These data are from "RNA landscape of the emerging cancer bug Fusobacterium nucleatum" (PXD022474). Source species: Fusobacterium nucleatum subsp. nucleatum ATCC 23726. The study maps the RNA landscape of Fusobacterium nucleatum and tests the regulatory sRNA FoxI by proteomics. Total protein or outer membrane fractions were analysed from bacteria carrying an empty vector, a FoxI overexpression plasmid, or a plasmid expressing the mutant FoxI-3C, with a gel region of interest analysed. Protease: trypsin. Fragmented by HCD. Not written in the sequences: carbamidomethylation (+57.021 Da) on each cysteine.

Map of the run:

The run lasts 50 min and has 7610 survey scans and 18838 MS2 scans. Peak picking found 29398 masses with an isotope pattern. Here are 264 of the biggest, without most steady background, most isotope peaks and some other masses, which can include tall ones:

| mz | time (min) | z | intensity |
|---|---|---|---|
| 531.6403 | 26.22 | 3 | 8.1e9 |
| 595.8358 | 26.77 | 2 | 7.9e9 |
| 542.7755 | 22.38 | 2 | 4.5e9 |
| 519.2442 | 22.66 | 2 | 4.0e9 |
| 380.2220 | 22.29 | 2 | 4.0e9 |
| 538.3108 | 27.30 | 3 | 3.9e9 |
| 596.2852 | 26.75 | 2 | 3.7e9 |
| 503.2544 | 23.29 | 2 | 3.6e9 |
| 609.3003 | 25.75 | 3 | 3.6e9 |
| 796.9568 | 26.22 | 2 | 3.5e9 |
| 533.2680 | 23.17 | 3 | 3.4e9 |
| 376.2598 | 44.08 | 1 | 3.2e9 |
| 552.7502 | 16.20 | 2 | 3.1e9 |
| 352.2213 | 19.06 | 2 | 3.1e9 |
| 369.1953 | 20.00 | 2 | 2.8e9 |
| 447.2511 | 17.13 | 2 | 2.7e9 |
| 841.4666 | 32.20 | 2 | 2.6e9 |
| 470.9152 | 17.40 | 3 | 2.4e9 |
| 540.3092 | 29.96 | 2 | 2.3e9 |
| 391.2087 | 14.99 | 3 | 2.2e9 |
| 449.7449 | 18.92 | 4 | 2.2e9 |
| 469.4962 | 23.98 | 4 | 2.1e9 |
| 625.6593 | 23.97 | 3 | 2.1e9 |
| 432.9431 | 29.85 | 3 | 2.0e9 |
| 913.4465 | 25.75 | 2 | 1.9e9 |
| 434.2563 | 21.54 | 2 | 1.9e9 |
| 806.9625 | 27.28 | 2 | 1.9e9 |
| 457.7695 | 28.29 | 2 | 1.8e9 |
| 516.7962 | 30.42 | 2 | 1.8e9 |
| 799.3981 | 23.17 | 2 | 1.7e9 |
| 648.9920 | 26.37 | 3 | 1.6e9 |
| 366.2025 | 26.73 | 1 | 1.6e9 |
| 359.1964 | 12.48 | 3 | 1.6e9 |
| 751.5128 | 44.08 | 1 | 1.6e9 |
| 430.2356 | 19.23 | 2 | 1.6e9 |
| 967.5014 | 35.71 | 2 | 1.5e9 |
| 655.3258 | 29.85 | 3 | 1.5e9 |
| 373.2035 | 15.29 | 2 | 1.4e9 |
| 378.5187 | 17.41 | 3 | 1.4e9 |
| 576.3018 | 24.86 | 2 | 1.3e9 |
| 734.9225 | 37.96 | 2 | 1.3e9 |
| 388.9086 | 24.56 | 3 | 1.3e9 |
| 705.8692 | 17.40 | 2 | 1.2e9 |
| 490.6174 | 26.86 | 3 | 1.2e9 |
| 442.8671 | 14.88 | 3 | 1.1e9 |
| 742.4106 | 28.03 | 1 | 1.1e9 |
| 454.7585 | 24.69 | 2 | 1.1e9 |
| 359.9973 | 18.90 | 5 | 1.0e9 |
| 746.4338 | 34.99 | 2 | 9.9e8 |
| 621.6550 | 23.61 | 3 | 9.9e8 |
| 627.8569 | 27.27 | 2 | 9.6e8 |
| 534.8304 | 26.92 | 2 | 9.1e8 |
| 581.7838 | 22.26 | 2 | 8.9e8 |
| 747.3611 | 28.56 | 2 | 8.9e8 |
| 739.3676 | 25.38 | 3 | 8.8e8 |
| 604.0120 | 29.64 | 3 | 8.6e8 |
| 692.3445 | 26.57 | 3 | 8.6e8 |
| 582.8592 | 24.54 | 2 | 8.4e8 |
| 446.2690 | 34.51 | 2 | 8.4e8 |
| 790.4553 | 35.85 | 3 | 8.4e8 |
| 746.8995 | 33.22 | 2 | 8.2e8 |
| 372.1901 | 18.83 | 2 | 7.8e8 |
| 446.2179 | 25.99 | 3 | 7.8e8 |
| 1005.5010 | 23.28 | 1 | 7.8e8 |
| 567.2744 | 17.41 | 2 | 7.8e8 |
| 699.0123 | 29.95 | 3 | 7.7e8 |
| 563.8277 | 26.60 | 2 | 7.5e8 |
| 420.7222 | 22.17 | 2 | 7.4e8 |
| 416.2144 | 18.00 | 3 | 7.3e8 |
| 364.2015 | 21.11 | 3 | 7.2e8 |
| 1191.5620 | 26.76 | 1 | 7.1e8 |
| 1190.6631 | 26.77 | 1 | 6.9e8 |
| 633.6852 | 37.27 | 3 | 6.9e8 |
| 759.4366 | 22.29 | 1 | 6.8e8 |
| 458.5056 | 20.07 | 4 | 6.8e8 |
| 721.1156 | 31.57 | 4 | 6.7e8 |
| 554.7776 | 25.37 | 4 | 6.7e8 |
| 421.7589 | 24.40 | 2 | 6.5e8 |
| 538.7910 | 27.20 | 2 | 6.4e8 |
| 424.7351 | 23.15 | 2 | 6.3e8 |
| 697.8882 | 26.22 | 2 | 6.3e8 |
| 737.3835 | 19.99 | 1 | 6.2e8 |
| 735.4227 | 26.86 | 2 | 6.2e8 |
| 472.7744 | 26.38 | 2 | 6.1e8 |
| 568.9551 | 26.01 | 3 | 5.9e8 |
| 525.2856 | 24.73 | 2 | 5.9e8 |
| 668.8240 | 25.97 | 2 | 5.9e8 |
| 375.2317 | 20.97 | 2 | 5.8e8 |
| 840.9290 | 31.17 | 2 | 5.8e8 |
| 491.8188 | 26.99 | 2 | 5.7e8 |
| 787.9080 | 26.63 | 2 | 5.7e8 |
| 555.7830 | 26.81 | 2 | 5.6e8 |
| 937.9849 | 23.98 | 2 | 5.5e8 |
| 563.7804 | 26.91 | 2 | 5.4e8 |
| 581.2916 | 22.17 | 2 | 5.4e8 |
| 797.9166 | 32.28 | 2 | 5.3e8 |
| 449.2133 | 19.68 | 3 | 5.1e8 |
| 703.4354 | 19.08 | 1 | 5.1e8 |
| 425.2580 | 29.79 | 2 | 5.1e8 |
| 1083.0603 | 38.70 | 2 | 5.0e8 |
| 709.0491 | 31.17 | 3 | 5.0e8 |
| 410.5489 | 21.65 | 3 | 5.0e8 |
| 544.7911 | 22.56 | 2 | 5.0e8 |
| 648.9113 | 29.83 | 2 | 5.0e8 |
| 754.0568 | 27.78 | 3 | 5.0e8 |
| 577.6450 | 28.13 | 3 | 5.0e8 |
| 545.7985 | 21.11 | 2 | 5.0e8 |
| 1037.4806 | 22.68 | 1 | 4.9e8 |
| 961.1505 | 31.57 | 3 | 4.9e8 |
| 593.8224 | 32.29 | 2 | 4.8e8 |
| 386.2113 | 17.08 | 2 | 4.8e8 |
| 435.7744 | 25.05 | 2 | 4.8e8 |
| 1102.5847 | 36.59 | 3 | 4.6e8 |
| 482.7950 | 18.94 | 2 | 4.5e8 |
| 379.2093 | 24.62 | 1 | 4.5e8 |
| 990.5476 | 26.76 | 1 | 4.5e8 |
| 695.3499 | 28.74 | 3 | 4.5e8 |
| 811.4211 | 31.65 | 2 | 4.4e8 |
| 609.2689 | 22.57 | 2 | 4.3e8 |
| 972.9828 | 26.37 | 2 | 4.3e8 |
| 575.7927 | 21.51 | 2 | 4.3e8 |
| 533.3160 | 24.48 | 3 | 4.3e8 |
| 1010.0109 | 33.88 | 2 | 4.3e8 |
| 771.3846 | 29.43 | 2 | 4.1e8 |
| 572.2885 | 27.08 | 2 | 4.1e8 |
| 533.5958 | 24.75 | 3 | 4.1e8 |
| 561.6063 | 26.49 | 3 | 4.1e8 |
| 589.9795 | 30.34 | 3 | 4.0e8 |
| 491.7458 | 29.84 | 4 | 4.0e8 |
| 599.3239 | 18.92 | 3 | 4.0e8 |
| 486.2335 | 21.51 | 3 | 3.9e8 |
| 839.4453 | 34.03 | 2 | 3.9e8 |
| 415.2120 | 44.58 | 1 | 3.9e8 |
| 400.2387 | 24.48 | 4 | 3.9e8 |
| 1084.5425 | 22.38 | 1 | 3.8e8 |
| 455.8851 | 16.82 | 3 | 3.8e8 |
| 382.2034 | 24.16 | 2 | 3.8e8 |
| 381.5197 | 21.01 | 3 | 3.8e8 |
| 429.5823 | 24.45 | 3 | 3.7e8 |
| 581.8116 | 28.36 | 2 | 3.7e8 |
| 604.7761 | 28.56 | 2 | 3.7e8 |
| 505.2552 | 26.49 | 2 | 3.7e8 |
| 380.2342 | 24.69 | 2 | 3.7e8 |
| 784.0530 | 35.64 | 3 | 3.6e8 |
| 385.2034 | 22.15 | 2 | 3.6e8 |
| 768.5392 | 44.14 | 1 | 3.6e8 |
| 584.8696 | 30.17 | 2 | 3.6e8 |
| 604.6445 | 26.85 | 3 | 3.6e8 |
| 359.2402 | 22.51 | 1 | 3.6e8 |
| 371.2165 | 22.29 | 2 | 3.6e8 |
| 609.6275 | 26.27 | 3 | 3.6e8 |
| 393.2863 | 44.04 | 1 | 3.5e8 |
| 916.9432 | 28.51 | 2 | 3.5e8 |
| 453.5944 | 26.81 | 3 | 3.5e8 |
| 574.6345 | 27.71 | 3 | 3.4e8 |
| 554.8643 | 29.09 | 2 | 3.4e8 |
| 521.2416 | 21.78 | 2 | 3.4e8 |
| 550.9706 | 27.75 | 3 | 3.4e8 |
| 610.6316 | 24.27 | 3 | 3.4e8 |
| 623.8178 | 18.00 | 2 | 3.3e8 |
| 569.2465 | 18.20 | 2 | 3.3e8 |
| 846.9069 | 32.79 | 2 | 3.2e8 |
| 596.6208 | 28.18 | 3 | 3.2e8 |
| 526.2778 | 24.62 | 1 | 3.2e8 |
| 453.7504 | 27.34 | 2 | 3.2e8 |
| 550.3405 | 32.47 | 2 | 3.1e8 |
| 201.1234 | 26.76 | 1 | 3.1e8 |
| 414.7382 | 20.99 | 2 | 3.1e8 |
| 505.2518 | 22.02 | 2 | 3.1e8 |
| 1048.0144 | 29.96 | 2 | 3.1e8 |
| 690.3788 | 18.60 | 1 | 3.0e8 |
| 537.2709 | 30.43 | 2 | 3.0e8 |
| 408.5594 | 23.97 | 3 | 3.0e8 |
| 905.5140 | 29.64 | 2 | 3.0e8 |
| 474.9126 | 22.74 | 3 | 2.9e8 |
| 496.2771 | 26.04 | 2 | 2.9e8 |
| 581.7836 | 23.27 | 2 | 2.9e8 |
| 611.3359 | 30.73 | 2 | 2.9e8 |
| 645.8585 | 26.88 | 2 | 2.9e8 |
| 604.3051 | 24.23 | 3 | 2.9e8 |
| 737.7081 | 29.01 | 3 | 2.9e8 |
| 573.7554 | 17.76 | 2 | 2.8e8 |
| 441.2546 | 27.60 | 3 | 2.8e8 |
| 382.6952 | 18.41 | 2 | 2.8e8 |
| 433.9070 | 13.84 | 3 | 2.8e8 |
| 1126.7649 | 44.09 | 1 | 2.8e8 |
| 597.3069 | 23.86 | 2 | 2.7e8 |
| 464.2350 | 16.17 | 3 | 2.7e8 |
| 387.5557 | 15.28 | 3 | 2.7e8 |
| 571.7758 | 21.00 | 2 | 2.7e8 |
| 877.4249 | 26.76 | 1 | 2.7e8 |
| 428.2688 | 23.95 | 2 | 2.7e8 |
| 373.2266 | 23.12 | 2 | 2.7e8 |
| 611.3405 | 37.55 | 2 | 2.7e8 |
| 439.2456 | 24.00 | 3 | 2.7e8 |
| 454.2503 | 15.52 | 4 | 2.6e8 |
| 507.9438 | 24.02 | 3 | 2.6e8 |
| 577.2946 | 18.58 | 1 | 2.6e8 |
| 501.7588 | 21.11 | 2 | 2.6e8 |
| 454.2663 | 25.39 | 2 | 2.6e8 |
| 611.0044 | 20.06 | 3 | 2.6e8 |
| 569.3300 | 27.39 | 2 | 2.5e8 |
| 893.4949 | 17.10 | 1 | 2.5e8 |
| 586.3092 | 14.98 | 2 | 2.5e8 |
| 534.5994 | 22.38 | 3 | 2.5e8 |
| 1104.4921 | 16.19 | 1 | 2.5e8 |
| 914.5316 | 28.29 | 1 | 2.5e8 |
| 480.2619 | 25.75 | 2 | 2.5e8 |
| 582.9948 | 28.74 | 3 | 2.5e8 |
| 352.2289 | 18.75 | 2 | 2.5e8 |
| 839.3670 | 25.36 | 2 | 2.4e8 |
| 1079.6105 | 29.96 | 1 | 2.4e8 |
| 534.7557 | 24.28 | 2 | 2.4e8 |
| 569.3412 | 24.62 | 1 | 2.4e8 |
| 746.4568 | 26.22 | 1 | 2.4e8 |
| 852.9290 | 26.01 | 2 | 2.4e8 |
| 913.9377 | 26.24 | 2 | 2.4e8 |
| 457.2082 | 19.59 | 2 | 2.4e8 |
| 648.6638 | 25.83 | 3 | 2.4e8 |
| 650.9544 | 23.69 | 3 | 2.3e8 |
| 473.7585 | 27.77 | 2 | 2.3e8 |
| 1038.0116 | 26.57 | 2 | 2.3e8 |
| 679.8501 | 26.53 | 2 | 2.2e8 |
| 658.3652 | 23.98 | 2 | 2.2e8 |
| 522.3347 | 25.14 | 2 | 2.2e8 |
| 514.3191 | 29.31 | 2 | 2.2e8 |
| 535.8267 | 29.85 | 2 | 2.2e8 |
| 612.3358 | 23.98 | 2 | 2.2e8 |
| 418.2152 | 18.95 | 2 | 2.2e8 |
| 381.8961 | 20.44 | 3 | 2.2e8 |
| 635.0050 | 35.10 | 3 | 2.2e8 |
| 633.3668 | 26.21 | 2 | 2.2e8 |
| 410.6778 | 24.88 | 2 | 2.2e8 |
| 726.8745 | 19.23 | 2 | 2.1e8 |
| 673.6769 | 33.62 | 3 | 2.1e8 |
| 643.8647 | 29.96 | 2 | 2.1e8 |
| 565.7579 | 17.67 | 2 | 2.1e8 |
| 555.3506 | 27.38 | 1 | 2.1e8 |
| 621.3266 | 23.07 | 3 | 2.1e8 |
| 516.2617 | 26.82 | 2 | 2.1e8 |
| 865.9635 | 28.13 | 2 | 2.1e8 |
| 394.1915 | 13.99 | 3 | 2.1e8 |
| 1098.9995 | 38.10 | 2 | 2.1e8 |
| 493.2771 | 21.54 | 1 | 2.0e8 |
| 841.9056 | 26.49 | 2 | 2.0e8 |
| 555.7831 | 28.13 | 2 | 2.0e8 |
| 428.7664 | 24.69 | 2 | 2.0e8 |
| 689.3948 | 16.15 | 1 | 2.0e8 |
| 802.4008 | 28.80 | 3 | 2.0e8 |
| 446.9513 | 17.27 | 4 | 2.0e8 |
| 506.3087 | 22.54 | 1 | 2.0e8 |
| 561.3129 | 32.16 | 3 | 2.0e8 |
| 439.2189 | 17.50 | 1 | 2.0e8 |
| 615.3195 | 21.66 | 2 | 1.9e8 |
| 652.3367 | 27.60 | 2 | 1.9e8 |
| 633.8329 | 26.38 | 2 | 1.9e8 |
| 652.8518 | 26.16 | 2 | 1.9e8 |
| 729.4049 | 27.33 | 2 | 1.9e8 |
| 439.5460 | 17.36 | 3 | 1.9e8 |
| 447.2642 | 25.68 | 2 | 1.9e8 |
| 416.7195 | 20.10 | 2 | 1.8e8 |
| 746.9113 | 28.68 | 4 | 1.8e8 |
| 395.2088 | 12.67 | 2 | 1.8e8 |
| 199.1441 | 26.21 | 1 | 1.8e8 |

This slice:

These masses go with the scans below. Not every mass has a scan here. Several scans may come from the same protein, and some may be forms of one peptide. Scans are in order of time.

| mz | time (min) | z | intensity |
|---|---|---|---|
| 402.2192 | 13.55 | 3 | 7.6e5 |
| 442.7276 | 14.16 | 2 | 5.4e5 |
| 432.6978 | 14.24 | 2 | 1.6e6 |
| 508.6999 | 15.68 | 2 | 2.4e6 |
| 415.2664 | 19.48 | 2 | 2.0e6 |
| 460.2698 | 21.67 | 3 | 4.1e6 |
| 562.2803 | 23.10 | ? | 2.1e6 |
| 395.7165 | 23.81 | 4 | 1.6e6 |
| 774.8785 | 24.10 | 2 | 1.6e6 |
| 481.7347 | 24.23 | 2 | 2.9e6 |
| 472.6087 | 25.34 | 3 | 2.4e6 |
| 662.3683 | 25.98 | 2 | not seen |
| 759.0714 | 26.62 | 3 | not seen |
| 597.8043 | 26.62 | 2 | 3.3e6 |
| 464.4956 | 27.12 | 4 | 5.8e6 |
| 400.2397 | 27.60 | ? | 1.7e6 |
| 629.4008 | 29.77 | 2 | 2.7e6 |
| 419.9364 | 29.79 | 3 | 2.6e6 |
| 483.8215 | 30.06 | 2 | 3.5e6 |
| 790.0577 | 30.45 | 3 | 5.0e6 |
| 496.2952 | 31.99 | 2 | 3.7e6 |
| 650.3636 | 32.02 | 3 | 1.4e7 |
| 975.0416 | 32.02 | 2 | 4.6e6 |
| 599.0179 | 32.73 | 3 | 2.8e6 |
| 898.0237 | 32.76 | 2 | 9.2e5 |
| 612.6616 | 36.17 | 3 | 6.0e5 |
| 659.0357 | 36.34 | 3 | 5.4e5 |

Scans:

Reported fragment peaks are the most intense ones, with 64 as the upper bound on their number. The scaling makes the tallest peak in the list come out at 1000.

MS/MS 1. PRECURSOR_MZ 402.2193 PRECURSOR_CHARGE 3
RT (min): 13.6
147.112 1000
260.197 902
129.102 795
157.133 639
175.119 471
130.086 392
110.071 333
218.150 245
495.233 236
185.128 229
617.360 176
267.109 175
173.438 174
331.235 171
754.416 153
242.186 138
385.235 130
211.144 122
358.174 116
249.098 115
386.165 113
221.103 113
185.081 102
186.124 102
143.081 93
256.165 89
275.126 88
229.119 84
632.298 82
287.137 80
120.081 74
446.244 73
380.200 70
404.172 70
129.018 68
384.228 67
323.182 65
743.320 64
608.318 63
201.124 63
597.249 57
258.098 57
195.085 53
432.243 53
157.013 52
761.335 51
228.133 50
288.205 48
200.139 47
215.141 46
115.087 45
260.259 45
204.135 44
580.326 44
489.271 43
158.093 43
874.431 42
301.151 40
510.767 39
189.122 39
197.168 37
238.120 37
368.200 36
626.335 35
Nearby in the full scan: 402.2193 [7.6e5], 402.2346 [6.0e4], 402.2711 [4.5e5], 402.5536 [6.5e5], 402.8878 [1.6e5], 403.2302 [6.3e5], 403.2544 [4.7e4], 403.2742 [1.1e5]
Assignments: [(147.112, "y1+ +K"), (260.197, "y2+ +L"), (432.243, "y4+ +GD"), (617.360, "y6+ +GK"), (754.416, "y7+ +H"), (446.244, "y8++ +H"), (510.767, "y9++ +E"), (185.128, "b2+ +AL"), (129.102, "y1-H2O+"), (130.086, "y1-NH3+"), (242.186, "y2-H2O+"), (157.133, "a2+"), (186.124, "int(GK)"), (201.124, "int(DL-CO)"), (229.119, "int(DL)"), (249.098, "int(EH-H2O)"), (267.109, "int(EH)"), (275.126, "int(HH)"), (301.151, "int(KGD)"), (323.182, "int(HGK)"), (358.174, "int(GKGD)"), (110.071, "imm H")]
Suggested sequence: ALEHHGKGDLK (0.98)
From: Formate--tetrahydrofolate ligase (fhs, Q8RHF4)

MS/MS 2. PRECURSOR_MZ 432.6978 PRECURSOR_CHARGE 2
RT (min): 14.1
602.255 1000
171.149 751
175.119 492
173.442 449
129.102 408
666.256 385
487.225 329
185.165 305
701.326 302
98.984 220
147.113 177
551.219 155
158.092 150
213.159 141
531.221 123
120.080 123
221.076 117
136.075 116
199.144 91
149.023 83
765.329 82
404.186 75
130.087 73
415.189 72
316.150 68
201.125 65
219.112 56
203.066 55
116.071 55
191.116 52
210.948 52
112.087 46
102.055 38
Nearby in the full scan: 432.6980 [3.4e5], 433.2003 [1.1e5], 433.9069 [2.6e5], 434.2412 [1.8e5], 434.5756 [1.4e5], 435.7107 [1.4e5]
Assignments: [(175.119, "y1+ +R"), (404.186, "y3+ +ND"), (551.219, "y4+ +M[Oxidation]"), (666.256, "y5+ +D"), (765.329, "y6+ +V"), (199.144, "b2+ +VV"), (158.092, "y1-NH3+"), (487.225, "y4-CH4SO+"), (602.255, "y5-CH4SO+"), (171.149, "a2+"), (112.087, "imm R-NH3")]
Suggested sequence: VVDM[Oxidation]NDR (0.99)
From: Formate--tetrahydrofolate ligase (fhs, Q8RHF4)

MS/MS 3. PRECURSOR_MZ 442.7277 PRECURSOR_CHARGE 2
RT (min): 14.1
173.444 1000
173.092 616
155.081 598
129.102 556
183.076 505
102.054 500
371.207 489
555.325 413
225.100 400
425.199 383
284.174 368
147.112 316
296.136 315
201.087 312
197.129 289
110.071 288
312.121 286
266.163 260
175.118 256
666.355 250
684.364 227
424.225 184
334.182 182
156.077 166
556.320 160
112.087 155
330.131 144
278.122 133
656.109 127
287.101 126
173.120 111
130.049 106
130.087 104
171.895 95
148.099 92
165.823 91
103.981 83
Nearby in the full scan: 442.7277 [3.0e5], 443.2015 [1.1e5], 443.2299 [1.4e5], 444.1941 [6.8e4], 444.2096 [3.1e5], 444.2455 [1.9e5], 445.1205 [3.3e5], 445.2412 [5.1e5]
Assignments: [(147.112, "y1+ +K"), (284.174, "y2+ +H"), (371.207, "y3+ +S"), (555.325, "y5+ +IA"), (684.364, "y6+ +E"), (201.087, "b2+ +EA"), (330.131, "b3+ +E"), (129.102, "y1-H2O+"), (130.087, "y1-NH3+"), (266.163, "y2-H2O+"), (424.225, "y4-H2O+"), (666.355, "y6-H2O+"), (183.076, "b2-H2O+"), (312.121, "b3-H2O+"), (425.199, "b4-H2O+"), (102.054, "a1+"), (173.092, "a2+"), (225.100, "int(SH)"), (296.136, "int(ASH)"), (110.071, "imm H")]
Suggested sequence: EAEIASHK (0.99)
From: Proline--tRNA ligase (proS, D5RFE3)

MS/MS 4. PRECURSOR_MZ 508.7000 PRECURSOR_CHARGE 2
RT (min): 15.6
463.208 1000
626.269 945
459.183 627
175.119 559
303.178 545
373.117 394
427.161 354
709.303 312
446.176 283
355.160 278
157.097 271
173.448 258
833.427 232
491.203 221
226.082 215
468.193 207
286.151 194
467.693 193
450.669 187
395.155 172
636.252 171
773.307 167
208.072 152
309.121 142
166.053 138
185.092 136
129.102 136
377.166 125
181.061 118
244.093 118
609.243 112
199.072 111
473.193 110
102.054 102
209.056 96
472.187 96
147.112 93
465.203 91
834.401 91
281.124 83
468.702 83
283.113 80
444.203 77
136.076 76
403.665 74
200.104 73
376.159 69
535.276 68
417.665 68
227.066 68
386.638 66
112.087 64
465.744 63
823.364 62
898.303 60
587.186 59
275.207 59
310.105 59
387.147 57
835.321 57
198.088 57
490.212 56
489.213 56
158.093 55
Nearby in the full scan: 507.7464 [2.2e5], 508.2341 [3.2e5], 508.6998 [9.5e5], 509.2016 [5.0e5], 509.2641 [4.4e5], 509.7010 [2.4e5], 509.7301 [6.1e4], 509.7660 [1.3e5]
Assignments: [(175.119, "y1+ +R"), (303.178, "y2+ +Q"), (463.208, "y3+ +C"), (626.269, "y4+ +Y"), (773.307, "y5+ +M[Oxidation]"), (244.093, "b2+ +EN"), (158.093, "y1-NH3+"), (286.151, "y2-NH3+"), (609.243, "y4-NH3+"), (226.082, "b2-H2O+"), (227.066, "b2-NH3+"), (373.117, "b3-H2O+"), (102.054, "a1+"), (112.087, "imm R-NH3"), (136.076, "imm Y")]
Suggested sequence: ENM[Oxidation]YCQR (0.99)
From: Ribosome biogenesis GTPase YqeH (yqeH, D5RCM8)

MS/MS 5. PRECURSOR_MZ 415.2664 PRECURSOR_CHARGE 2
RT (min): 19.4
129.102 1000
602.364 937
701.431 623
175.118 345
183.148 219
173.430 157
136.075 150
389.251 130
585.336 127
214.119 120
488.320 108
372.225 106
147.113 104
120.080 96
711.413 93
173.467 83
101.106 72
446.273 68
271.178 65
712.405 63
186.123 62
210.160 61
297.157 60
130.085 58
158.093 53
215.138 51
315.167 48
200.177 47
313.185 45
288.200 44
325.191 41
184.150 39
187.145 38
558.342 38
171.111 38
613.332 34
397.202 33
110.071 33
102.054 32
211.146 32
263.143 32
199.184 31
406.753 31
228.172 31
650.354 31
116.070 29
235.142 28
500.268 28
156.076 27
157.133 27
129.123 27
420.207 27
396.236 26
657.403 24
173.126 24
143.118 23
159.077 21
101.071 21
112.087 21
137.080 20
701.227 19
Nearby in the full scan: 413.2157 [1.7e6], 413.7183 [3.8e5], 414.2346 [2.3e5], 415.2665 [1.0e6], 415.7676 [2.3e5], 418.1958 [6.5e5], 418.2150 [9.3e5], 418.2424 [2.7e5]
Assignments: [(175.118, "y1+ +R"), (288.200, "y2+ +L"), (389.251, "y3+ +T"), (488.320, "y4+ +V"), (602.364, "y5+ +N"), (701.431, "y6+ +V"), (228.172, "b2+ +KV"), (158.093, "y1-NH3+"), (271.178, "y2-NH3+"), (372.225, "y3-NH3+"), (585.336, "y5-NH3+"), (210.160, "b2-H2O+"), (211.146, "b2-NH3+"), (325.191, "b3-NH3+"), (101.106, "a1+"), (200.177, "a2+"), (406.753, "p-NH3++"), (186.123, "int(VN-CO)"), (187.145, "int(TL-CO)"), (214.119, "int(VN)"), (215.138, "int(TL)"), (297.157, "int(NVT-H2O)"), (313.185, "int(VNV)"), (315.167, "int(NVT)"), (112.087, "imm R-NH3")]
Suggested sequence: KVNVTLR (0.99)
From: Probable dual-specificity RNA methyltransferase RlmN (rlmN, Q8RFZ9)

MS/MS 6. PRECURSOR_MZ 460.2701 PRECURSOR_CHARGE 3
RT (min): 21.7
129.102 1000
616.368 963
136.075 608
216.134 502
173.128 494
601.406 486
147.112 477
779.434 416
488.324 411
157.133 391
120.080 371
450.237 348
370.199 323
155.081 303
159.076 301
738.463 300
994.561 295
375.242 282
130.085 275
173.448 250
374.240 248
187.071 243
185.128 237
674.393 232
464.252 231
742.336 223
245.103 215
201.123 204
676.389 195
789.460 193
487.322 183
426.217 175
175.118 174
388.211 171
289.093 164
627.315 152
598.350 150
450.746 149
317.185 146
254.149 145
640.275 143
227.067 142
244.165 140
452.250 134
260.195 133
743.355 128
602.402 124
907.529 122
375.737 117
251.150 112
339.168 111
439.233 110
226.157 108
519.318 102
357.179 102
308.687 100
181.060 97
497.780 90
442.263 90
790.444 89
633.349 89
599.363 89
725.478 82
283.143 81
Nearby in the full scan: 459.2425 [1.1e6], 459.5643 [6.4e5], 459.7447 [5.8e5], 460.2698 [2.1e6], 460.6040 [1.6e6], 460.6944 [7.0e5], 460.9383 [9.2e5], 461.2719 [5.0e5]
Assignments: [(147.112, "y1+ +K"), (260.195, "y2+ +I"), (519.318, "y5+ +GTT"), (616.368, "y6+ +P"), (308.687, "y6++"), (779.434, "y7+ +Y"), (907.529, "y8+ +K"), (994.561, "y9+ +S"), (497.780, "y9++"), (633.349, "y12++ +ATV"), (185.128, "b2+ +IA"), (129.102, "y1-H2O+"), (130.085, "y1-NH3+"), (598.350, "y6-H2O+"), (450.746, "b9-NH3++"), (157.133, "a2+"), (357.179, "int(PGTT)"), (136.075, "imm Y")]
Suggested sequence: IATVSKYPGTTIK (0.99)
From: Ribosome biogenesis GTPase YqeH (yqeH, D5RCM8)

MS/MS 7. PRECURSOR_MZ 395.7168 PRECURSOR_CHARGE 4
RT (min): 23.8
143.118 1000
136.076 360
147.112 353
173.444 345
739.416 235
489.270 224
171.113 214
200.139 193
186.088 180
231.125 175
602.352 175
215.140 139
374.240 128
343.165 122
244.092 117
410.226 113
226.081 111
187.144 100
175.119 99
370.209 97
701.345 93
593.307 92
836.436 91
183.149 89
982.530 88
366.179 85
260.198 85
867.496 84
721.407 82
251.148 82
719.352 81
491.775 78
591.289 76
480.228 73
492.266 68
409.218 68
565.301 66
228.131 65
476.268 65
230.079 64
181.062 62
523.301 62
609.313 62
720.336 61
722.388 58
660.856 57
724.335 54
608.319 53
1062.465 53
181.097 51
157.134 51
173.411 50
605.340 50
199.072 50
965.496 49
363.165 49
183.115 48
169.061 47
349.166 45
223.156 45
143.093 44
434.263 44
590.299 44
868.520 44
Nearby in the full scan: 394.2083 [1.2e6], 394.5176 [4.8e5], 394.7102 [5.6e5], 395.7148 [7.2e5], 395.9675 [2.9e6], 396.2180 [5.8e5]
Assignments: [(147.112, "y1+ +K"), (260.198, "y2+ +I"), (374.240, "y3+ +N"), (489.270, "y4+ +D"), (602.352, "y5+ +I"), (739.416, "y6+ +H"), (370.209, "y6++"), (867.496, "y7+ +K"), (434.263, "y7++"), (982.530, "y8+ +D"), (491.775, "y8++"), (605.340, "y10++ +NL"), (721.407, "y6-H2O+"), (722.388, "y6-NH3+"), (965.496, "y8-NH3+"), (660.856, "y11-H2O++"), (343.165, "int(NLD)"), (366.179, "int(HID)")]
Suggested sequence: AGLENLDKHIDNIK (0.99)
From: Formate--tetrahydrofolate ligase (fhs, Q8RHF4)

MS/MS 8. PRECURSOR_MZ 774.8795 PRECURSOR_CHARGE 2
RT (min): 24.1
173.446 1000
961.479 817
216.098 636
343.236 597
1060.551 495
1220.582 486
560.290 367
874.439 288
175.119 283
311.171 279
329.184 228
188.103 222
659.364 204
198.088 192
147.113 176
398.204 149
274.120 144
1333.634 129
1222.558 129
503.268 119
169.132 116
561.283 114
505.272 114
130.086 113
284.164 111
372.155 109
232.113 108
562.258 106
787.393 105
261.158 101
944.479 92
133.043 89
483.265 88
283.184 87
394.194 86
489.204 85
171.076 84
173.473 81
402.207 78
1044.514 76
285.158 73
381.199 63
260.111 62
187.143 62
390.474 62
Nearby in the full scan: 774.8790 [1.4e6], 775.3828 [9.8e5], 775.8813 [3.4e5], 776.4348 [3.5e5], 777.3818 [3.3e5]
Assignments: [(147.113, "y1+ +K"), (343.236, "y3+ +PV"), (503.268, "y4+ +C"), (560.290, "y5+ +G"), (659.364, "y6+ +V"), (874.439, "y8+ +SQ"), (961.479, "y9+ +S"), (1060.551, "y10+ +V"), (1220.582, "y11+ +C"), (216.098, "b2+ +NT"), (329.184, "b3+ +L"), (130.086, "y1-NH3+"), (198.088, "b2-H2O+"), (311.171, "b3-H2O+"), (188.103, "a2+"), (285.158, "int(QVG)"), (133.043, "imm C(cam)")]
Suggested sequence: NTLCVSSQVGCPVK (0.99)
From: Probable dual-specificity RNA methyltransferase RlmN (rlmN, Q8RFZ9)

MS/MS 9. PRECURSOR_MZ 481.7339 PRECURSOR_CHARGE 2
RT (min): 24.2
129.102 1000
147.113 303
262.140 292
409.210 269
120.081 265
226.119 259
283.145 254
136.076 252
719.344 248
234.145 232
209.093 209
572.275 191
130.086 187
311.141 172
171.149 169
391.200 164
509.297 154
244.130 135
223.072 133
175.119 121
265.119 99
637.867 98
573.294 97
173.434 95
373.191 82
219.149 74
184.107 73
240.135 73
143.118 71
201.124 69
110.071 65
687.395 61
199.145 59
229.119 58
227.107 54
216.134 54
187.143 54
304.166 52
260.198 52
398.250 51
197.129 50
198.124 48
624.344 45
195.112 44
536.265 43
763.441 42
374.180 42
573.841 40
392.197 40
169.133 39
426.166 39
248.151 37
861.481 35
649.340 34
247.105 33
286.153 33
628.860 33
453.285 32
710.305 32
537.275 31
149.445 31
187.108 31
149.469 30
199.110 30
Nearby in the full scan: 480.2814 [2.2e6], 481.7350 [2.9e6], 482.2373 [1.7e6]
Assignments: [(147.113, "y1+ +K"), (262.140, "y2+ +D"), (409.210, "y3+ +F"), (572.275, "y4+ +Y"), (719.344, "y5+ +F"), (244.130, "b2+ +DK"), (391.200, "b3+ +F"), (129.102, "y1-H2O+"), (130.086, "y1-NH3+"), (226.119, "b2-H2O+"), (373.191, "b3-H2O+"), (216.134, "a2+"), (426.166, "int(YFD)"), (120.081, "imm F"), (136.076, "imm Y")]
Suggested sequence: DKFYFDK (0.99)
From: N-acetyltransferase domain-containing protein (HMPREF0397_0176, D5RAE1)

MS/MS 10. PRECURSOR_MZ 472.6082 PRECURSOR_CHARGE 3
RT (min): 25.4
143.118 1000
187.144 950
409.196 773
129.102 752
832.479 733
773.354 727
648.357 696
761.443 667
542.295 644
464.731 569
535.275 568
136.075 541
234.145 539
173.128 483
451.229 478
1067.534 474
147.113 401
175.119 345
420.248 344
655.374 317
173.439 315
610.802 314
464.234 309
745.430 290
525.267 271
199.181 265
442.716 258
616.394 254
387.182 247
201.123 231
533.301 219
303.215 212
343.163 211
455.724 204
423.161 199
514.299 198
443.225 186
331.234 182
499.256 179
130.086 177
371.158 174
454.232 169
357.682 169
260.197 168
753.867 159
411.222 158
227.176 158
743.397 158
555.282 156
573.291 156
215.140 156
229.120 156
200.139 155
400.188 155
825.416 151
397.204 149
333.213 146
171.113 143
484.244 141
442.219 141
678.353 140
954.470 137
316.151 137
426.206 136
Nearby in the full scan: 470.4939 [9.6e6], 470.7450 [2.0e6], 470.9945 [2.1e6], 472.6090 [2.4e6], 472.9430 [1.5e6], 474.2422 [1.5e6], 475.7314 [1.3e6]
Assignments: [(147.113, "y1+ +K"), (234.145, "y2+ +S"), (333.213, "y3+ +V"), (420.248, "y4+ +S"), (535.275, "y5+ +D"), (648.357, "y6+ +I"), (761.443, "y7+ +I"), (200.139, "b2+ +AK"), (443.225, "b4+ +EN"), (542.295, "b5+ +V"), (655.374, "b6+ +I"), (129.102, "y1-H2O+"), (130.086, "y1-NH3+"), (426.206, "b4-NH3+"), (525.267, "b5-NH3+"), (533.301, "b10-H2O++"), (514.299, "a5+"), (316.151, "int(IDS)"), (343.163, "int(ENV)")]
Suggested sequence: AKENVIIIDSVSK (0.99)
From: Aminotransferase (aspC, D5RCE4)

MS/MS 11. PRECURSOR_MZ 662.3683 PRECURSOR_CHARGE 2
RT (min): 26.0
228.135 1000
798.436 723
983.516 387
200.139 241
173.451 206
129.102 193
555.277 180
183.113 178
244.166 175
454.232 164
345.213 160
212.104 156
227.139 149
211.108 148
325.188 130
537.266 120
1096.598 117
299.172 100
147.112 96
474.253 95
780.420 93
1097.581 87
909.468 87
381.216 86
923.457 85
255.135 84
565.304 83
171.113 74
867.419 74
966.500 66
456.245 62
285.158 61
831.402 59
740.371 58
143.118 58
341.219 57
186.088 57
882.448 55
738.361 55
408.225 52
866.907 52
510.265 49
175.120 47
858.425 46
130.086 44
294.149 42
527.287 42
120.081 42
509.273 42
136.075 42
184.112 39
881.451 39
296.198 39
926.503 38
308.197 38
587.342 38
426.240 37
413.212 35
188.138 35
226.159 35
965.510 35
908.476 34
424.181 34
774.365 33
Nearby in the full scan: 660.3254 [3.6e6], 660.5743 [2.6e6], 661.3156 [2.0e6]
Assignments: [(147.112, "y1+ +K"), (244.166, "y2+ +P"), (345.213, "y3+ +T"), (474.253, "y4+ +E"), (587.342, "y5+ +I"), (798.436, "y7+ +PN"), (926.503, "y8+ +Q"), (983.516, "y9+ +G"), (1096.598, "y10+ +I"), (228.135, "b2+ +LN"), (341.219, "b3+ +I"), (129.102, "y1-H2O+"), (130.086, "y1-NH3+"), (227.139, "y2-NH3+"), (456.245, "y4-H2O+"), (780.420, "y7-H2O+"), (908.476, "y8-H2O+"), (909.468, "y8-NH3+"), (965.510, "y9-H2O+"), (966.500, "y9-NH3+"), (211.108, "b2-NH3+"), (381.216, "b4-NH3+"), (509.273, "b5-NH3+"), (200.139, "a2+"), (143.118, "int(IG-CO)"), (171.113, "int(IG)"), (186.088, "int(GQ)"), (212.104, "int(PN)"), (285.158, "int(NIG)"), (299.172, "int(IGQ)"), (325.188, "int(PNI)"), (413.212, "int(NIGQ)"), (454.232, "int(PNIE)"), (555.277, "int(PNIET)")]
Suggested sequence: LNIGQPNIETPK (0.99)
From: Aminotransferase (aspC, D5RCE4)

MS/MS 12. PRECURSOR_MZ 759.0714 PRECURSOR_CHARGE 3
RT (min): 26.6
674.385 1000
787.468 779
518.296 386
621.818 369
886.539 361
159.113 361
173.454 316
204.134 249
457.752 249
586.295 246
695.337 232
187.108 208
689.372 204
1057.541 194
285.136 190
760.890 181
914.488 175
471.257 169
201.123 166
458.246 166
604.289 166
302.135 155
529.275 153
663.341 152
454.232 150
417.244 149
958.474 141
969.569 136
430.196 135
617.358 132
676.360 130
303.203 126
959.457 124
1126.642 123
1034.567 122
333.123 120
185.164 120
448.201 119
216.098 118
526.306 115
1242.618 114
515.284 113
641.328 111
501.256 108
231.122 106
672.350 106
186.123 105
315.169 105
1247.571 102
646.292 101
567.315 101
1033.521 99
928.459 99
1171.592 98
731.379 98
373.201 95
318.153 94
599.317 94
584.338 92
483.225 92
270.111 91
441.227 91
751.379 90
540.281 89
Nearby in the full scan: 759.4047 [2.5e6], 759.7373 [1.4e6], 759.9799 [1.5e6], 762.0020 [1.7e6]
Assignments: [(204.134, "y2+ +GK"), (303.203, "y3+ +V"), (417.244, "y4+ +N"), (518.296, "y5+ +T"), (617.358, "y6+ +V"), (674.385, "y7+ +G"), (787.468, "y8+ +I"), (886.539, "y9+ +V"), (526.306, "b4+"), (689.372, "b5+ +Y"), (958.474, "b8+ +PDG"), (1057.541, "b9+ +V"), (529.275, "b9++"), (1171.592, "b10+ +N"), (586.295, "b10++"), (1242.618, "b11+ +A"), (621.818, "b11++"), (695.337, "b12++ +M[Oxidation]"), (186.123, "y2-H2O+"), (187.108, "y2-NH3+"), (969.569, "y10-CH4SO+"), (672.350, "b5-NH3+"), (201.123, "int(VT)"), (216.098, "int(TN)"), (285.136, "int(HF)"), (333.123, "int(NAM[Oxidation])")]
Suggested sequence: IKHFYPDGVNAM[Oxidation]VIGVTNVGK (0.99)
From: Ribosome biogenesis GTPase YqeH (yqeH, D5RCM8)

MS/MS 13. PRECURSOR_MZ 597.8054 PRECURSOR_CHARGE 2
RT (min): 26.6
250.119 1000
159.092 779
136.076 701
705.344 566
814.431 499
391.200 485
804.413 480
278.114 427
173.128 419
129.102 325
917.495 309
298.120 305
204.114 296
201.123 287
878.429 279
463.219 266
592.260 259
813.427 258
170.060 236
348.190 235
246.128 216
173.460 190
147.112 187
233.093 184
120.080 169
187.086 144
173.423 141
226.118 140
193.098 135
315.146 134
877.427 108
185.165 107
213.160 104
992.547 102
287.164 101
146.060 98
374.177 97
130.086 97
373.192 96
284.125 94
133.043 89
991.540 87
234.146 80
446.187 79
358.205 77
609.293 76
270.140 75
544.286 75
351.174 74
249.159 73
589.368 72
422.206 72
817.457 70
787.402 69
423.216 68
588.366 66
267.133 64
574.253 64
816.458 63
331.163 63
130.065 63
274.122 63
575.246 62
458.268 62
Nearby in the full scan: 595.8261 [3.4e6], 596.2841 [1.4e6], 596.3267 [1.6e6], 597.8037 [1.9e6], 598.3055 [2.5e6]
Assignments: [(147.112, "y1+ +K"), (234.146, "y2+ +S"), (348.190, "y3+ +N"), (463.219, "y4+ +D"), (592.260, "y5+ +E"), (705.344, "y6+ +L"), (804.413, "y7+ +V"), (917.495, "y8+ +L"), (278.114, "b2+ +NY"), (391.200, "b3+ +L"), (129.102, "y1-H2O+"), (130.086, "y1-NH3+"), (331.163, "y3-NH3+"), (446.187, "y4-NH3+"), (574.253, "y5-H2O+"), (373.192, "b3-H2O+"), (374.177, "b3-NH3+"), (250.119, "a2+"), (185.165, "int(LV-CO)"), (213.160, "int(LV)"), (136.076, "imm Y")]
Suggested sequence: NYLVLEDNSK (0.99)
From: N-acetyltransferase domain-containing protein (HMPREF0397_0176, D5RAE1)

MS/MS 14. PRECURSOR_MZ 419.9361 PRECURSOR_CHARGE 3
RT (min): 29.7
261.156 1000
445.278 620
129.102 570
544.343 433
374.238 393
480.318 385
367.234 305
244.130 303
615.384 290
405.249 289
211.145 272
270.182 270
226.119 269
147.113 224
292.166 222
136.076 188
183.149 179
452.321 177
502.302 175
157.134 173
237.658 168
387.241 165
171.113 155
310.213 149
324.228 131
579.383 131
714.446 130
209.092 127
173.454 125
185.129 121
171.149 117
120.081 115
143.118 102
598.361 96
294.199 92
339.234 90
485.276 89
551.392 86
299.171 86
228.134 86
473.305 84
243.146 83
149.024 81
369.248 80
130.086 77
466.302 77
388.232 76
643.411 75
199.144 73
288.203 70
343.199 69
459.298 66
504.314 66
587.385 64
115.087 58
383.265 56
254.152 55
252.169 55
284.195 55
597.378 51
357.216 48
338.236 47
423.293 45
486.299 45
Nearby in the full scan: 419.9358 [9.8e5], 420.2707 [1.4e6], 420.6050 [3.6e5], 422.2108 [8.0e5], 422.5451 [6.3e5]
Assignments: [(147.113, "y1+ +K"), (261.156, "y2+ +N"), (374.238, "y3+ +I"), (445.278, "y4+ +A"), (544.343, "y5+ +V"), (643.411, "y6+ +V"), (292.166, "b2+ +YK"), (405.249, "b3+ +L"), (502.302, "b4+ +P"), (615.384, "b5+ +L"), (714.446, "b6+ +V"), (129.102, "y1-H2O+"), (130.086, "y1-NH3+"), (244.130, "y2-NH3+"), (357.216, "y3-NH3+"), (387.241, "b3-H2O+"), (485.276, "b4-NH3+"), (243.146, "b4-NH3++"), (597.378, "b5-H2O+"), (598.361, "b5-NH3+"), (143.118, "int(VA-CO)"), (157.134, "int(AI-CO)"), (171.113, "int(VA)"), (171.149, "int(VV-CO)"), (183.149, "int(LP-CO)"), (185.129, "int(AI)"), (199.144, "int(VV)"), (211.145, "int(LP)"), (228.134, "int(IN)"), (270.182, "int(VVA)"), (284.195, "int(VAI)"), (299.171, "int(AIN)"), (310.213, "int(PLV)"), (324.228, "int(LPL)"), (383.265, "int(LVVA)"), (423.293, "int(LPLV)"), (452.321, "int(KLPL)"), (480.318, "int(PLVVA)"), (136.076, "imm Y")]
Suggested sequence: YKLPLVVAINK (0.99)
From: Formate--tetrahydrofolate ligase (fhs, Q8RHF4)

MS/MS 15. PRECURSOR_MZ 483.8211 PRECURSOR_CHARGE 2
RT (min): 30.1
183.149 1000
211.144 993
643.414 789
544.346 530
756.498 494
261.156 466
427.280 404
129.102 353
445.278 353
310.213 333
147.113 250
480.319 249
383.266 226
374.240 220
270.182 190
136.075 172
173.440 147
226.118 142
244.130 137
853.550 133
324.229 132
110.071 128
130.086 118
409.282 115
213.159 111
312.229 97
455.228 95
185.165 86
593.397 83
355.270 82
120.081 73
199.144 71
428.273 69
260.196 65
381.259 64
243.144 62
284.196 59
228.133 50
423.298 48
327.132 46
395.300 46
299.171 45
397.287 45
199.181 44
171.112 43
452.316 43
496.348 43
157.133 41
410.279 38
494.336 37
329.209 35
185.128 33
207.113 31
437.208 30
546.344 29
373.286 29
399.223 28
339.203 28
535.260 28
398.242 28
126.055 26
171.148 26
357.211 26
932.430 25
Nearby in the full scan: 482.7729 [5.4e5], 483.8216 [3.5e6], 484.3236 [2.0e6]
Relative to scan 14, the neutral mass is about 291.16 Da lighter. Recurring here: scan 14's y1+, y2+, y3+, y4+, y5+ and y6+. Shifted by that mass: scan 14's b4+ to 211.144 (b2+ here), b5+ to 324.229 (b3+ here), b6+ to 423.298 (b4+ here).
Assignments: [(147.113, "y1+ +K"), (261.156, "y2+ +N"), (374.240, "y3+ +I"), (445.278, "y4+ +A"), (544.346, "y5+ +V"), (643.414, "y6+ +V"), (756.498, "y7+ +L"), (853.550, "y8+ +P"), (427.280, "y8++"), (211.144, "b2+ +LP"), (324.229, "b3+ +L"), (423.298, "b4+ +V"), (593.397, "b6+ +VA"), (129.102, "y1-H2O+"), (130.086, "y1-NH3+"), (243.144, "y2-H2O+"), (244.130, "y2-NH3+"), (357.211, "y3-NH3+"), (183.149, "a2+"), (395.300, "a4+"), (157.133, "int(AI-CO)"), (171.112, "int(VA)"), (171.148, "int(VV-CO)"), (185.128, "int(AI)"), (185.165, "int(LV-CO)"), (199.144, "int(VV)"), (213.159, "int(LV)"), (228.133, "int(IN)"), (270.182, "int(VVA)"), (284.196, "int(VAI)"), (299.171, "int(AIN)"), (310.213, "int(PLV)"), (312.229, "int(LVV)"), (383.266, "int(LVVA)"), (398.242, "int(VAIN)"), (409.282, "int(PLVV)"), (480.319, "int(PLVVA)")]
Suggested sequence: LPLVVAINK (0.99)
From: Formate--tetrahydrofolate ligase (fhs, Q8RHF4)

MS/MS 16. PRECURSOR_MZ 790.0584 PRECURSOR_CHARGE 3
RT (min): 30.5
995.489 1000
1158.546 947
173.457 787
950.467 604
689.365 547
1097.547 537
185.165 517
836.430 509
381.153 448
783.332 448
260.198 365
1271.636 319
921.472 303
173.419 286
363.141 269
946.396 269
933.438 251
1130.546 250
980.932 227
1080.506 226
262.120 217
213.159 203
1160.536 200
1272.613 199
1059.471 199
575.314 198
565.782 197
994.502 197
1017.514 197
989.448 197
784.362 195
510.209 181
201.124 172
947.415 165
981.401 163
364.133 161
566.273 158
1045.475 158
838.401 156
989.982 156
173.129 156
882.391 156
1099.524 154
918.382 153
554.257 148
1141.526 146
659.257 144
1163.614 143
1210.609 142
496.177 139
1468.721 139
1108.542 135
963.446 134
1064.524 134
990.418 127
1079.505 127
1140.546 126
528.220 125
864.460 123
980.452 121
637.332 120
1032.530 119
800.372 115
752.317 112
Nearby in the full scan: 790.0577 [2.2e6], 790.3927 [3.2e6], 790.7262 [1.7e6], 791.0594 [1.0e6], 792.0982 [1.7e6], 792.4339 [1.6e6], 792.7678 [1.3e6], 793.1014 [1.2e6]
Assignments: [(260.198, "y2+ +IK"), (575.314, "y5+ +NNS"), (689.365, "y6+ +N"), (836.430, "y7+ +F"), (950.467, "y8+ +N"), (1097.547, "y9+ +F"), (1210.609, "y10+ +I"), (213.159, "b2+ +IV"), (995.489, "b9+"), (1158.546, "b10+ +Y"), (1271.636, "b11+ +I"), (933.438, "y8-NH3+"), (1080.506, "y9-NH3+"), (1140.546, "b10-H2O+"), (1141.526, "b10-NH3+"), (185.165, "a2+"), (1130.546, "a10+"), (173.129, "int(SL-CO)"), (201.124, "int(SL)"), (262.120, "int(FN)"), (363.141, "int(HEN-H2O)"), (381.153, "int(HEN)"), (496.177, "int(HEND)")]
Suggested sequence: IVSSLHENDYIFNFNNNSIK (0.45) or IVSSLHENDYIFNFNNNSLK (0.45)
From: N-acetyltransferase domain-containing protein (HMPREF0397_0176, D5RAE1)

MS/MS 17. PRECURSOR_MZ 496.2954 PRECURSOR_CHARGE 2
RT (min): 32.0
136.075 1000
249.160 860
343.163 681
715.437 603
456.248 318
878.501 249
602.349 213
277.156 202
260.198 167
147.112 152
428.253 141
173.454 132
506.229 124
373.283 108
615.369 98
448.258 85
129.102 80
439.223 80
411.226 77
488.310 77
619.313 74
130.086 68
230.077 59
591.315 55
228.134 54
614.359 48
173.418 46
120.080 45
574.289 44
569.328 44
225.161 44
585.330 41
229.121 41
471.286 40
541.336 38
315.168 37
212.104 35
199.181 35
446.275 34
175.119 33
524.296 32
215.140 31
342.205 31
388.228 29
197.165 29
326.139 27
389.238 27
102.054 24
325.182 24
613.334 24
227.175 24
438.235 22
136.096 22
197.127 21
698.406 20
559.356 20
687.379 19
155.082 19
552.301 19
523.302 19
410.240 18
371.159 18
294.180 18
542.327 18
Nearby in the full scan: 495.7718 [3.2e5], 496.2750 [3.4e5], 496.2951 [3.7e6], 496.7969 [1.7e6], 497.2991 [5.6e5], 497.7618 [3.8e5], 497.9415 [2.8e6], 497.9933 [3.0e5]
Assignments: [(147.112, "y1+ +K"), (260.198, "y2+ +I"), (373.283, "y3+ +L"), (488.310, "y4+ +D"), (602.349, "y5+ +N"), (715.437, "y6+ +L"), (878.501, "y7+ +Y"), (277.156, "b2+ +LY"), (619.313, "b5+ +LND"), (129.102, "y1-H2O+"), (130.086, "y1-NH3+"), (471.286, "y4-NH3+"), (585.330, "y5-NH3+"), (698.406, "y6-NH3+"), (249.160, "a2+"), (591.315, "a5+"), (199.181, "int(LI-CO)"), (227.175, "int(LI)"), (228.134, "int(LN)"), (229.121, "int(DL)"), (230.077, "int(ND)"), (342.205, "int(DLI)"), (343.163, "int(LND)"), (456.248, "int(LNDL)"), (506.229, "int(YLND)"), (136.075, "imm Y")]
Suggested sequence: LYLNDLIK (0.99)
From: N-acetyltransferase domain-containing protein (HMPREF0397_0176, D5RAE1)

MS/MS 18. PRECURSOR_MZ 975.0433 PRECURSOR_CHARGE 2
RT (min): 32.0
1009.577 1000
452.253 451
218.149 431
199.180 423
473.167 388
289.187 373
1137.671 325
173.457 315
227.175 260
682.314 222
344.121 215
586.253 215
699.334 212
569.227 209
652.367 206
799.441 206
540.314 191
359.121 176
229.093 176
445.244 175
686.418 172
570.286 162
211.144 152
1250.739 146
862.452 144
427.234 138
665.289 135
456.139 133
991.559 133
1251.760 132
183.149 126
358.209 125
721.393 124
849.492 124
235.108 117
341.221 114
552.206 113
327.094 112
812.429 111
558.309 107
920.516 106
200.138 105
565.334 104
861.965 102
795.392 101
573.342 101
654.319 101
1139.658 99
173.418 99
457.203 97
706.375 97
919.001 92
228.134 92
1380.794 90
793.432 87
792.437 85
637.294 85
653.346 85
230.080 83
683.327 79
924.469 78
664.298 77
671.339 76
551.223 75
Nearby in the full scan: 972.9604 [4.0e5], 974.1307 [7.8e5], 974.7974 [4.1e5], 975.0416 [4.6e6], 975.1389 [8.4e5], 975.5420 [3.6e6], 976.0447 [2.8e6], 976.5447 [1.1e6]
Assignments: [(218.149, "y2+ +AK"), (289.187, "y3+ +A"), (452.253, "y4+ +Y"), (565.334, "y5+ +I"), (652.367, "y6+ +S"), (799.441, "y7+ +F"), (1009.577, "y9+ +PI"), (1137.671, "y10+ +K"), (1250.739, "y11+ +I"), (861.965, "y15++"), (227.175, "b2+ +IL"), (341.221, "b3+ +N"), (570.286, "b5+ +ND"), (699.334, "b6+ +E"), (812.429, "b7+ +I"), (200.138, "y2-H2O+"), (991.559, "y9-H2O+"), (682.314, "b6-NH3+"), (795.392, "b7-NH3+"), (199.180, "a2+"), (671.339, "a6+"), (183.149, "int(PI-CO)"), (211.144, "int(PI)"), (228.134, "int(LN)"), (229.093, "int(NN)"), (230.080, "int(ND)"), (235.108, "int(FS)"), (344.121, "int(NND)"), (359.121, "int(NDE)"), (445.244, "int(PIFS)"), (457.203, "int(LNND)"), (473.167, "int(NNDE)"), (721.393, "int(PIFSIY)")]
Suggested sequence: ILNNDEIKPIFSIYAAK (0.99)
From: Ribosome biogenesis GTPase YqeH (yqeH, D5RCM8)

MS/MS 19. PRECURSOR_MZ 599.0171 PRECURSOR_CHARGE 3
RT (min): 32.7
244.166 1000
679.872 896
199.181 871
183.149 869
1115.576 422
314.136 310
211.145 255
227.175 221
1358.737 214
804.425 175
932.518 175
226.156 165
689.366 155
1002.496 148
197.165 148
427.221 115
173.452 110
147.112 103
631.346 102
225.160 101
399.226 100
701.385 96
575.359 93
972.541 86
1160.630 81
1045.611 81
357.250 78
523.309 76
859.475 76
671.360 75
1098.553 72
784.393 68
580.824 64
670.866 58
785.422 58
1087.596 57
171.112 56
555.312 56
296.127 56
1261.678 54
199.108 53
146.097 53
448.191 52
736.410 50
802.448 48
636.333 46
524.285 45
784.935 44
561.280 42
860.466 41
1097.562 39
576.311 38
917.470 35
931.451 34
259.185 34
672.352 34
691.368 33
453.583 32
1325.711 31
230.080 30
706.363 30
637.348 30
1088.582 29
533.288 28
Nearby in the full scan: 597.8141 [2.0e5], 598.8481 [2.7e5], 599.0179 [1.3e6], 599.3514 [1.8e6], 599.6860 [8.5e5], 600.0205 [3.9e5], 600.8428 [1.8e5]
Assignments: [(147.112, "y1+ +K"), (244.166, "y2+ +P"), (357.250, "y3+ +L"), (575.359, "y5+ +FA"), (804.425, "y7+ +ND"), (932.518, "y8+ +K"), (1045.611, "y9+ +I"), (523.309, "y9++"), (1160.630, "y10+ +D"), (580.824, "y10++"), (1261.678, "y11+ +T"), (631.346, "y11++"), (1358.737, "y12+ +P"), (679.872, "y12++"), (736.410, "y13++ +I"), (784.935, "y14++ +P"), (227.175, "b2+ +II"), (226.156, "y2-H2O+"), (670.866, "y12-H2O++"), (671.360, "y12-NH3++"), (199.181, "a2+"), (171.112, "int(PT-CO)"), (183.149, "int(IP-CO)"), (199.108, "int(PT)"), (211.145, "int(IP)"), (296.127, "int(PTD-H2O)"), (314.136, "int(PTD)"), (427.221, "int(IPTD)"), (555.312, "int(PTDIK)")]
Suggested sequence: IIPIPTDIKNDFALPK (0.99)
From: Aminotransferase (aspC, D5RCE4)

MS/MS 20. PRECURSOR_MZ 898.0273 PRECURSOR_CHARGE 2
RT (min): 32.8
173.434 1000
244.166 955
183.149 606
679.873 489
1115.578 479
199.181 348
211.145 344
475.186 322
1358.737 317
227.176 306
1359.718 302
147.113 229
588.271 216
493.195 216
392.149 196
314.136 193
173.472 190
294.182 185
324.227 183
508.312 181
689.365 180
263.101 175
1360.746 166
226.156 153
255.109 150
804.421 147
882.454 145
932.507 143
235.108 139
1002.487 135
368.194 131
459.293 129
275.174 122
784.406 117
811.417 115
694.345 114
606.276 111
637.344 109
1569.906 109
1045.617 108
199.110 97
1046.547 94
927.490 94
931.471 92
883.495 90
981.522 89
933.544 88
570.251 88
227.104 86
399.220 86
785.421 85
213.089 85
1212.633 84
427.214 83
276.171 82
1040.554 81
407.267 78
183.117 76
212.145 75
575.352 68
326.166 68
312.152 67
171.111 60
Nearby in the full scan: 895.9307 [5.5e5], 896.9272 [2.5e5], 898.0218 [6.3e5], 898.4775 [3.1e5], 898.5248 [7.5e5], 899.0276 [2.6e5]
The same neutral mass as scan 19, in a different charge state and at about the same time. Recurring here: that scan's y1+, y2+, y5+, y7+, y8+, y9+, y12+ and y12++.
Assignments: [(147.113, "y1+ +K"), (244.166, "y2+ +P"), (575.352, "y5+ +FAL"), (804.421, "y7+ +ND"), (932.507, "y8+ +K"), (1045.617, "y9+ +I"), (1358.737, "y12+ +PTD"), (679.873, "y12++"), (227.176, "b2+ +II"), (324.227, "b3+ +P"), (226.156, "y2-H2O+"), (199.181, "a2+"), (314.136, "int(PTD)")]
Suggested sequence: IIPIPTDIKNDFALPK (0.90)
From: Aminotransferase (aspC, D5RCE4)

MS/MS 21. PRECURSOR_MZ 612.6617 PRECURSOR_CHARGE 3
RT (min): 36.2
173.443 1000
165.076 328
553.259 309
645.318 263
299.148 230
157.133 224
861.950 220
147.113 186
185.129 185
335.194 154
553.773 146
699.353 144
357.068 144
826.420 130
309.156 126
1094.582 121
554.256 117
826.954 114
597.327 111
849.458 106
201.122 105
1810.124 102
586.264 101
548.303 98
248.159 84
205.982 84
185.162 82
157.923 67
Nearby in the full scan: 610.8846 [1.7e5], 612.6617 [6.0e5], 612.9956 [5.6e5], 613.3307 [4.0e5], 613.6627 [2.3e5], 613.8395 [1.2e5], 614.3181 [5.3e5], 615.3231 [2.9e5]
Assignments: [(147.113, "y1+ +K"), (248.159, "y2+ +T"), (335.194, "y3+ +S"), (1094.582, "y10+"), (597.327, "y11++ +V"), (826.420, "y15++"), (861.950, "y16++ +A"), (185.129, "b2+ +LA"), (157.133, "a2+")]
Suggested sequence: LAEESIVPLDIAIVSTK plus a calcium ion in place of two protons (+37.947 Da), site not determined (0.40) or none of these (0.60)
From: Ribosome biogenesis GTPase YqeH (yqeH, D5RCM8), if the peptide is right

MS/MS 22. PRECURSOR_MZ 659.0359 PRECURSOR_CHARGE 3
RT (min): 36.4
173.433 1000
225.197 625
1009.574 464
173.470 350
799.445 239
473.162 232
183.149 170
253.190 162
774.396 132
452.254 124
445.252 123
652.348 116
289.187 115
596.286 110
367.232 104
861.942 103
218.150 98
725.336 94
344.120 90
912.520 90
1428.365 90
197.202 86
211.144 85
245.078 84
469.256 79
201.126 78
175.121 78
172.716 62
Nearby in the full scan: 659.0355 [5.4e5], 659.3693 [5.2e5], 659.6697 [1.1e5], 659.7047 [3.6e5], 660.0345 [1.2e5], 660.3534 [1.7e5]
Compared with scan 18, the neutral mass is about 26.01 Da heavier. Shared peaks include that scan's y2+, y3+, y4+, y7+ and y9+. Shifted by that mass: that scan's b2+ to 253.190, b3+ to 367.232, b6+ to 725.336.
Assignments: [(218.150, "y2+ +AK"), (289.187, "y3+ +A"), (452.254, "y4+ +Y"), (799.445, "y7+ +FSI"), (912.520, "y8+ +I"), (1009.574, "y9+ +P"), (861.942, "y15++"), (253.190, "b2+ +[Delta:H(2)C(2)]-IL"), (367.232, "b3+ +N"), (725.336, "b6+ +NDE"), (201.126, "y2-NH3+"), (225.197, "a2+"), (183.149, "int(PI-CO)"), (211.144, "int(PI)"), (245.078, "int(DE)"), (344.120, "int(NND)"), (473.162, "int(NNDE)")]
Suggested sequence: [Delta:H(2)C(2)]-ILNNDEIKPIFSIYAAK (0.85) or none of these (0.15)
From: Ribosome biogenesis GTPase YqeH (yqeH, D5RCM8)

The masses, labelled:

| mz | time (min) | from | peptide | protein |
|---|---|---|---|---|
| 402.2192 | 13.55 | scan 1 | ALEHHGKGDLK | fhs |
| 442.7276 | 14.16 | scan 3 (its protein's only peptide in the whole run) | EAEIASHK | proS (rests on one peptide) |
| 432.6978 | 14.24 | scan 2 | VVDM[Oxidation]NDR | fhs |
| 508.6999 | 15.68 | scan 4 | ENM[Oxidation]YCQR | yqeH |
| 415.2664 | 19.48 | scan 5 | KVNVTLR | rlmN |
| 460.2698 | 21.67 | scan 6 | IATVSKYPGTTIK | yqeH |
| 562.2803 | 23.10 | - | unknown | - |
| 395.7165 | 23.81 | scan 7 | AGLENLDKHIDNIK | fhs |
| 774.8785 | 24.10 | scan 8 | NTLCVSSQVGCPVK | rlmN |
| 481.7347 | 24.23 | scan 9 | DKFYFDK | N-acetyltransferase domain-containing protein (D5RAE1) |
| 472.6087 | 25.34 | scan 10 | AKENVIIIDSVSK | aspC |
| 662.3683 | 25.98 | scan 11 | LNIGQPNIETPK | aspC |
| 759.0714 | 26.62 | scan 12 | IKHFYPDGVNAM[Oxidation]VIGVTNVGK | yqeH |
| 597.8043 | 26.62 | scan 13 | NYLVLEDNSK | N-acetyltransferase domain-containing protein (D5RAE1) |
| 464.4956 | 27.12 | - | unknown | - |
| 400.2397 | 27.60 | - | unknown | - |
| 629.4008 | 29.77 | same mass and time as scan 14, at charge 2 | YKLPLVVAINK | fhs |
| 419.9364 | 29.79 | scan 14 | YKLPLVVAINK | fhs |
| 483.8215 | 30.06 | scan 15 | LPLVVAINK | fhs |
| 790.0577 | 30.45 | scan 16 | IVSSLHENDYIFNFNNNSIK (I or L uncertain) | N-acetyltransferase domain-containing protein (D5RAE1) |
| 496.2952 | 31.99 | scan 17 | LYLNDLIK | N-acetyltransferase domain-containing protein (D5RAE1) |
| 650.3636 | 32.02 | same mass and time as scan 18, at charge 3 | ILNNDEIKPIFSIYAAK | yqeH |
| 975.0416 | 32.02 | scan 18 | ILNNDEIKPIFSIYAAK | yqeH |
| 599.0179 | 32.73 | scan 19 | IIPIPTDIKNDFALPK | aspC |
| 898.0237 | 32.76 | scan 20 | IIPIPTDIKNDFALPK | aspC |
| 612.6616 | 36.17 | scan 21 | LAEESIVPLDIAIVSTK + a calcium ion in place of two protons (+37.947 Da) (site open) (only a guess) | yqeH, if the peptide is right |
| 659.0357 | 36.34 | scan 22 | [Delta:H(2)C(2)]-ILNNDEIKPIFSIYAAK | yqeH |

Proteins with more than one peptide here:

- Scans 1, 2, 7, 14 and 15: 5 peptides of Formate--tetrahydrofolate ligase (fhs, Q8RHF4). These scans cover residues 164-170, 331-355 and 358-368 of its 544 residues.
- Scans 4, 6, 12, 18 and 22: 4 peptides of Ribosome biogenesis GTPase YqeH (yqeH, D5RCM8). These scans cover residues 31-37, 152-172, 184-196 and 262-278 of its 366 residues. Scan 21 may belong here too.
- Scans 5 and 8: 2 peptides of Probable dual-specificity RNA methyltransferase RlmN (rlmN, Q8RFZ9). These scans cover residues 111-124 and 329-335 of its 358 residues.
- Scans 9, 13, 16 and 17: 4 peptides of N-acetyltransferase domain-containing protein (HMPREF0397_0176, D5RAE1). These scans cover residues 41-70, 161-168 and 184-190 of its 391 residues.
- Scans 10, 11, 19 and 20: 3 peptides of Aminotransferase (aspC, D5RCE4). These scans cover residues 35-46, 136-151 and 224-236 of its 396 residues.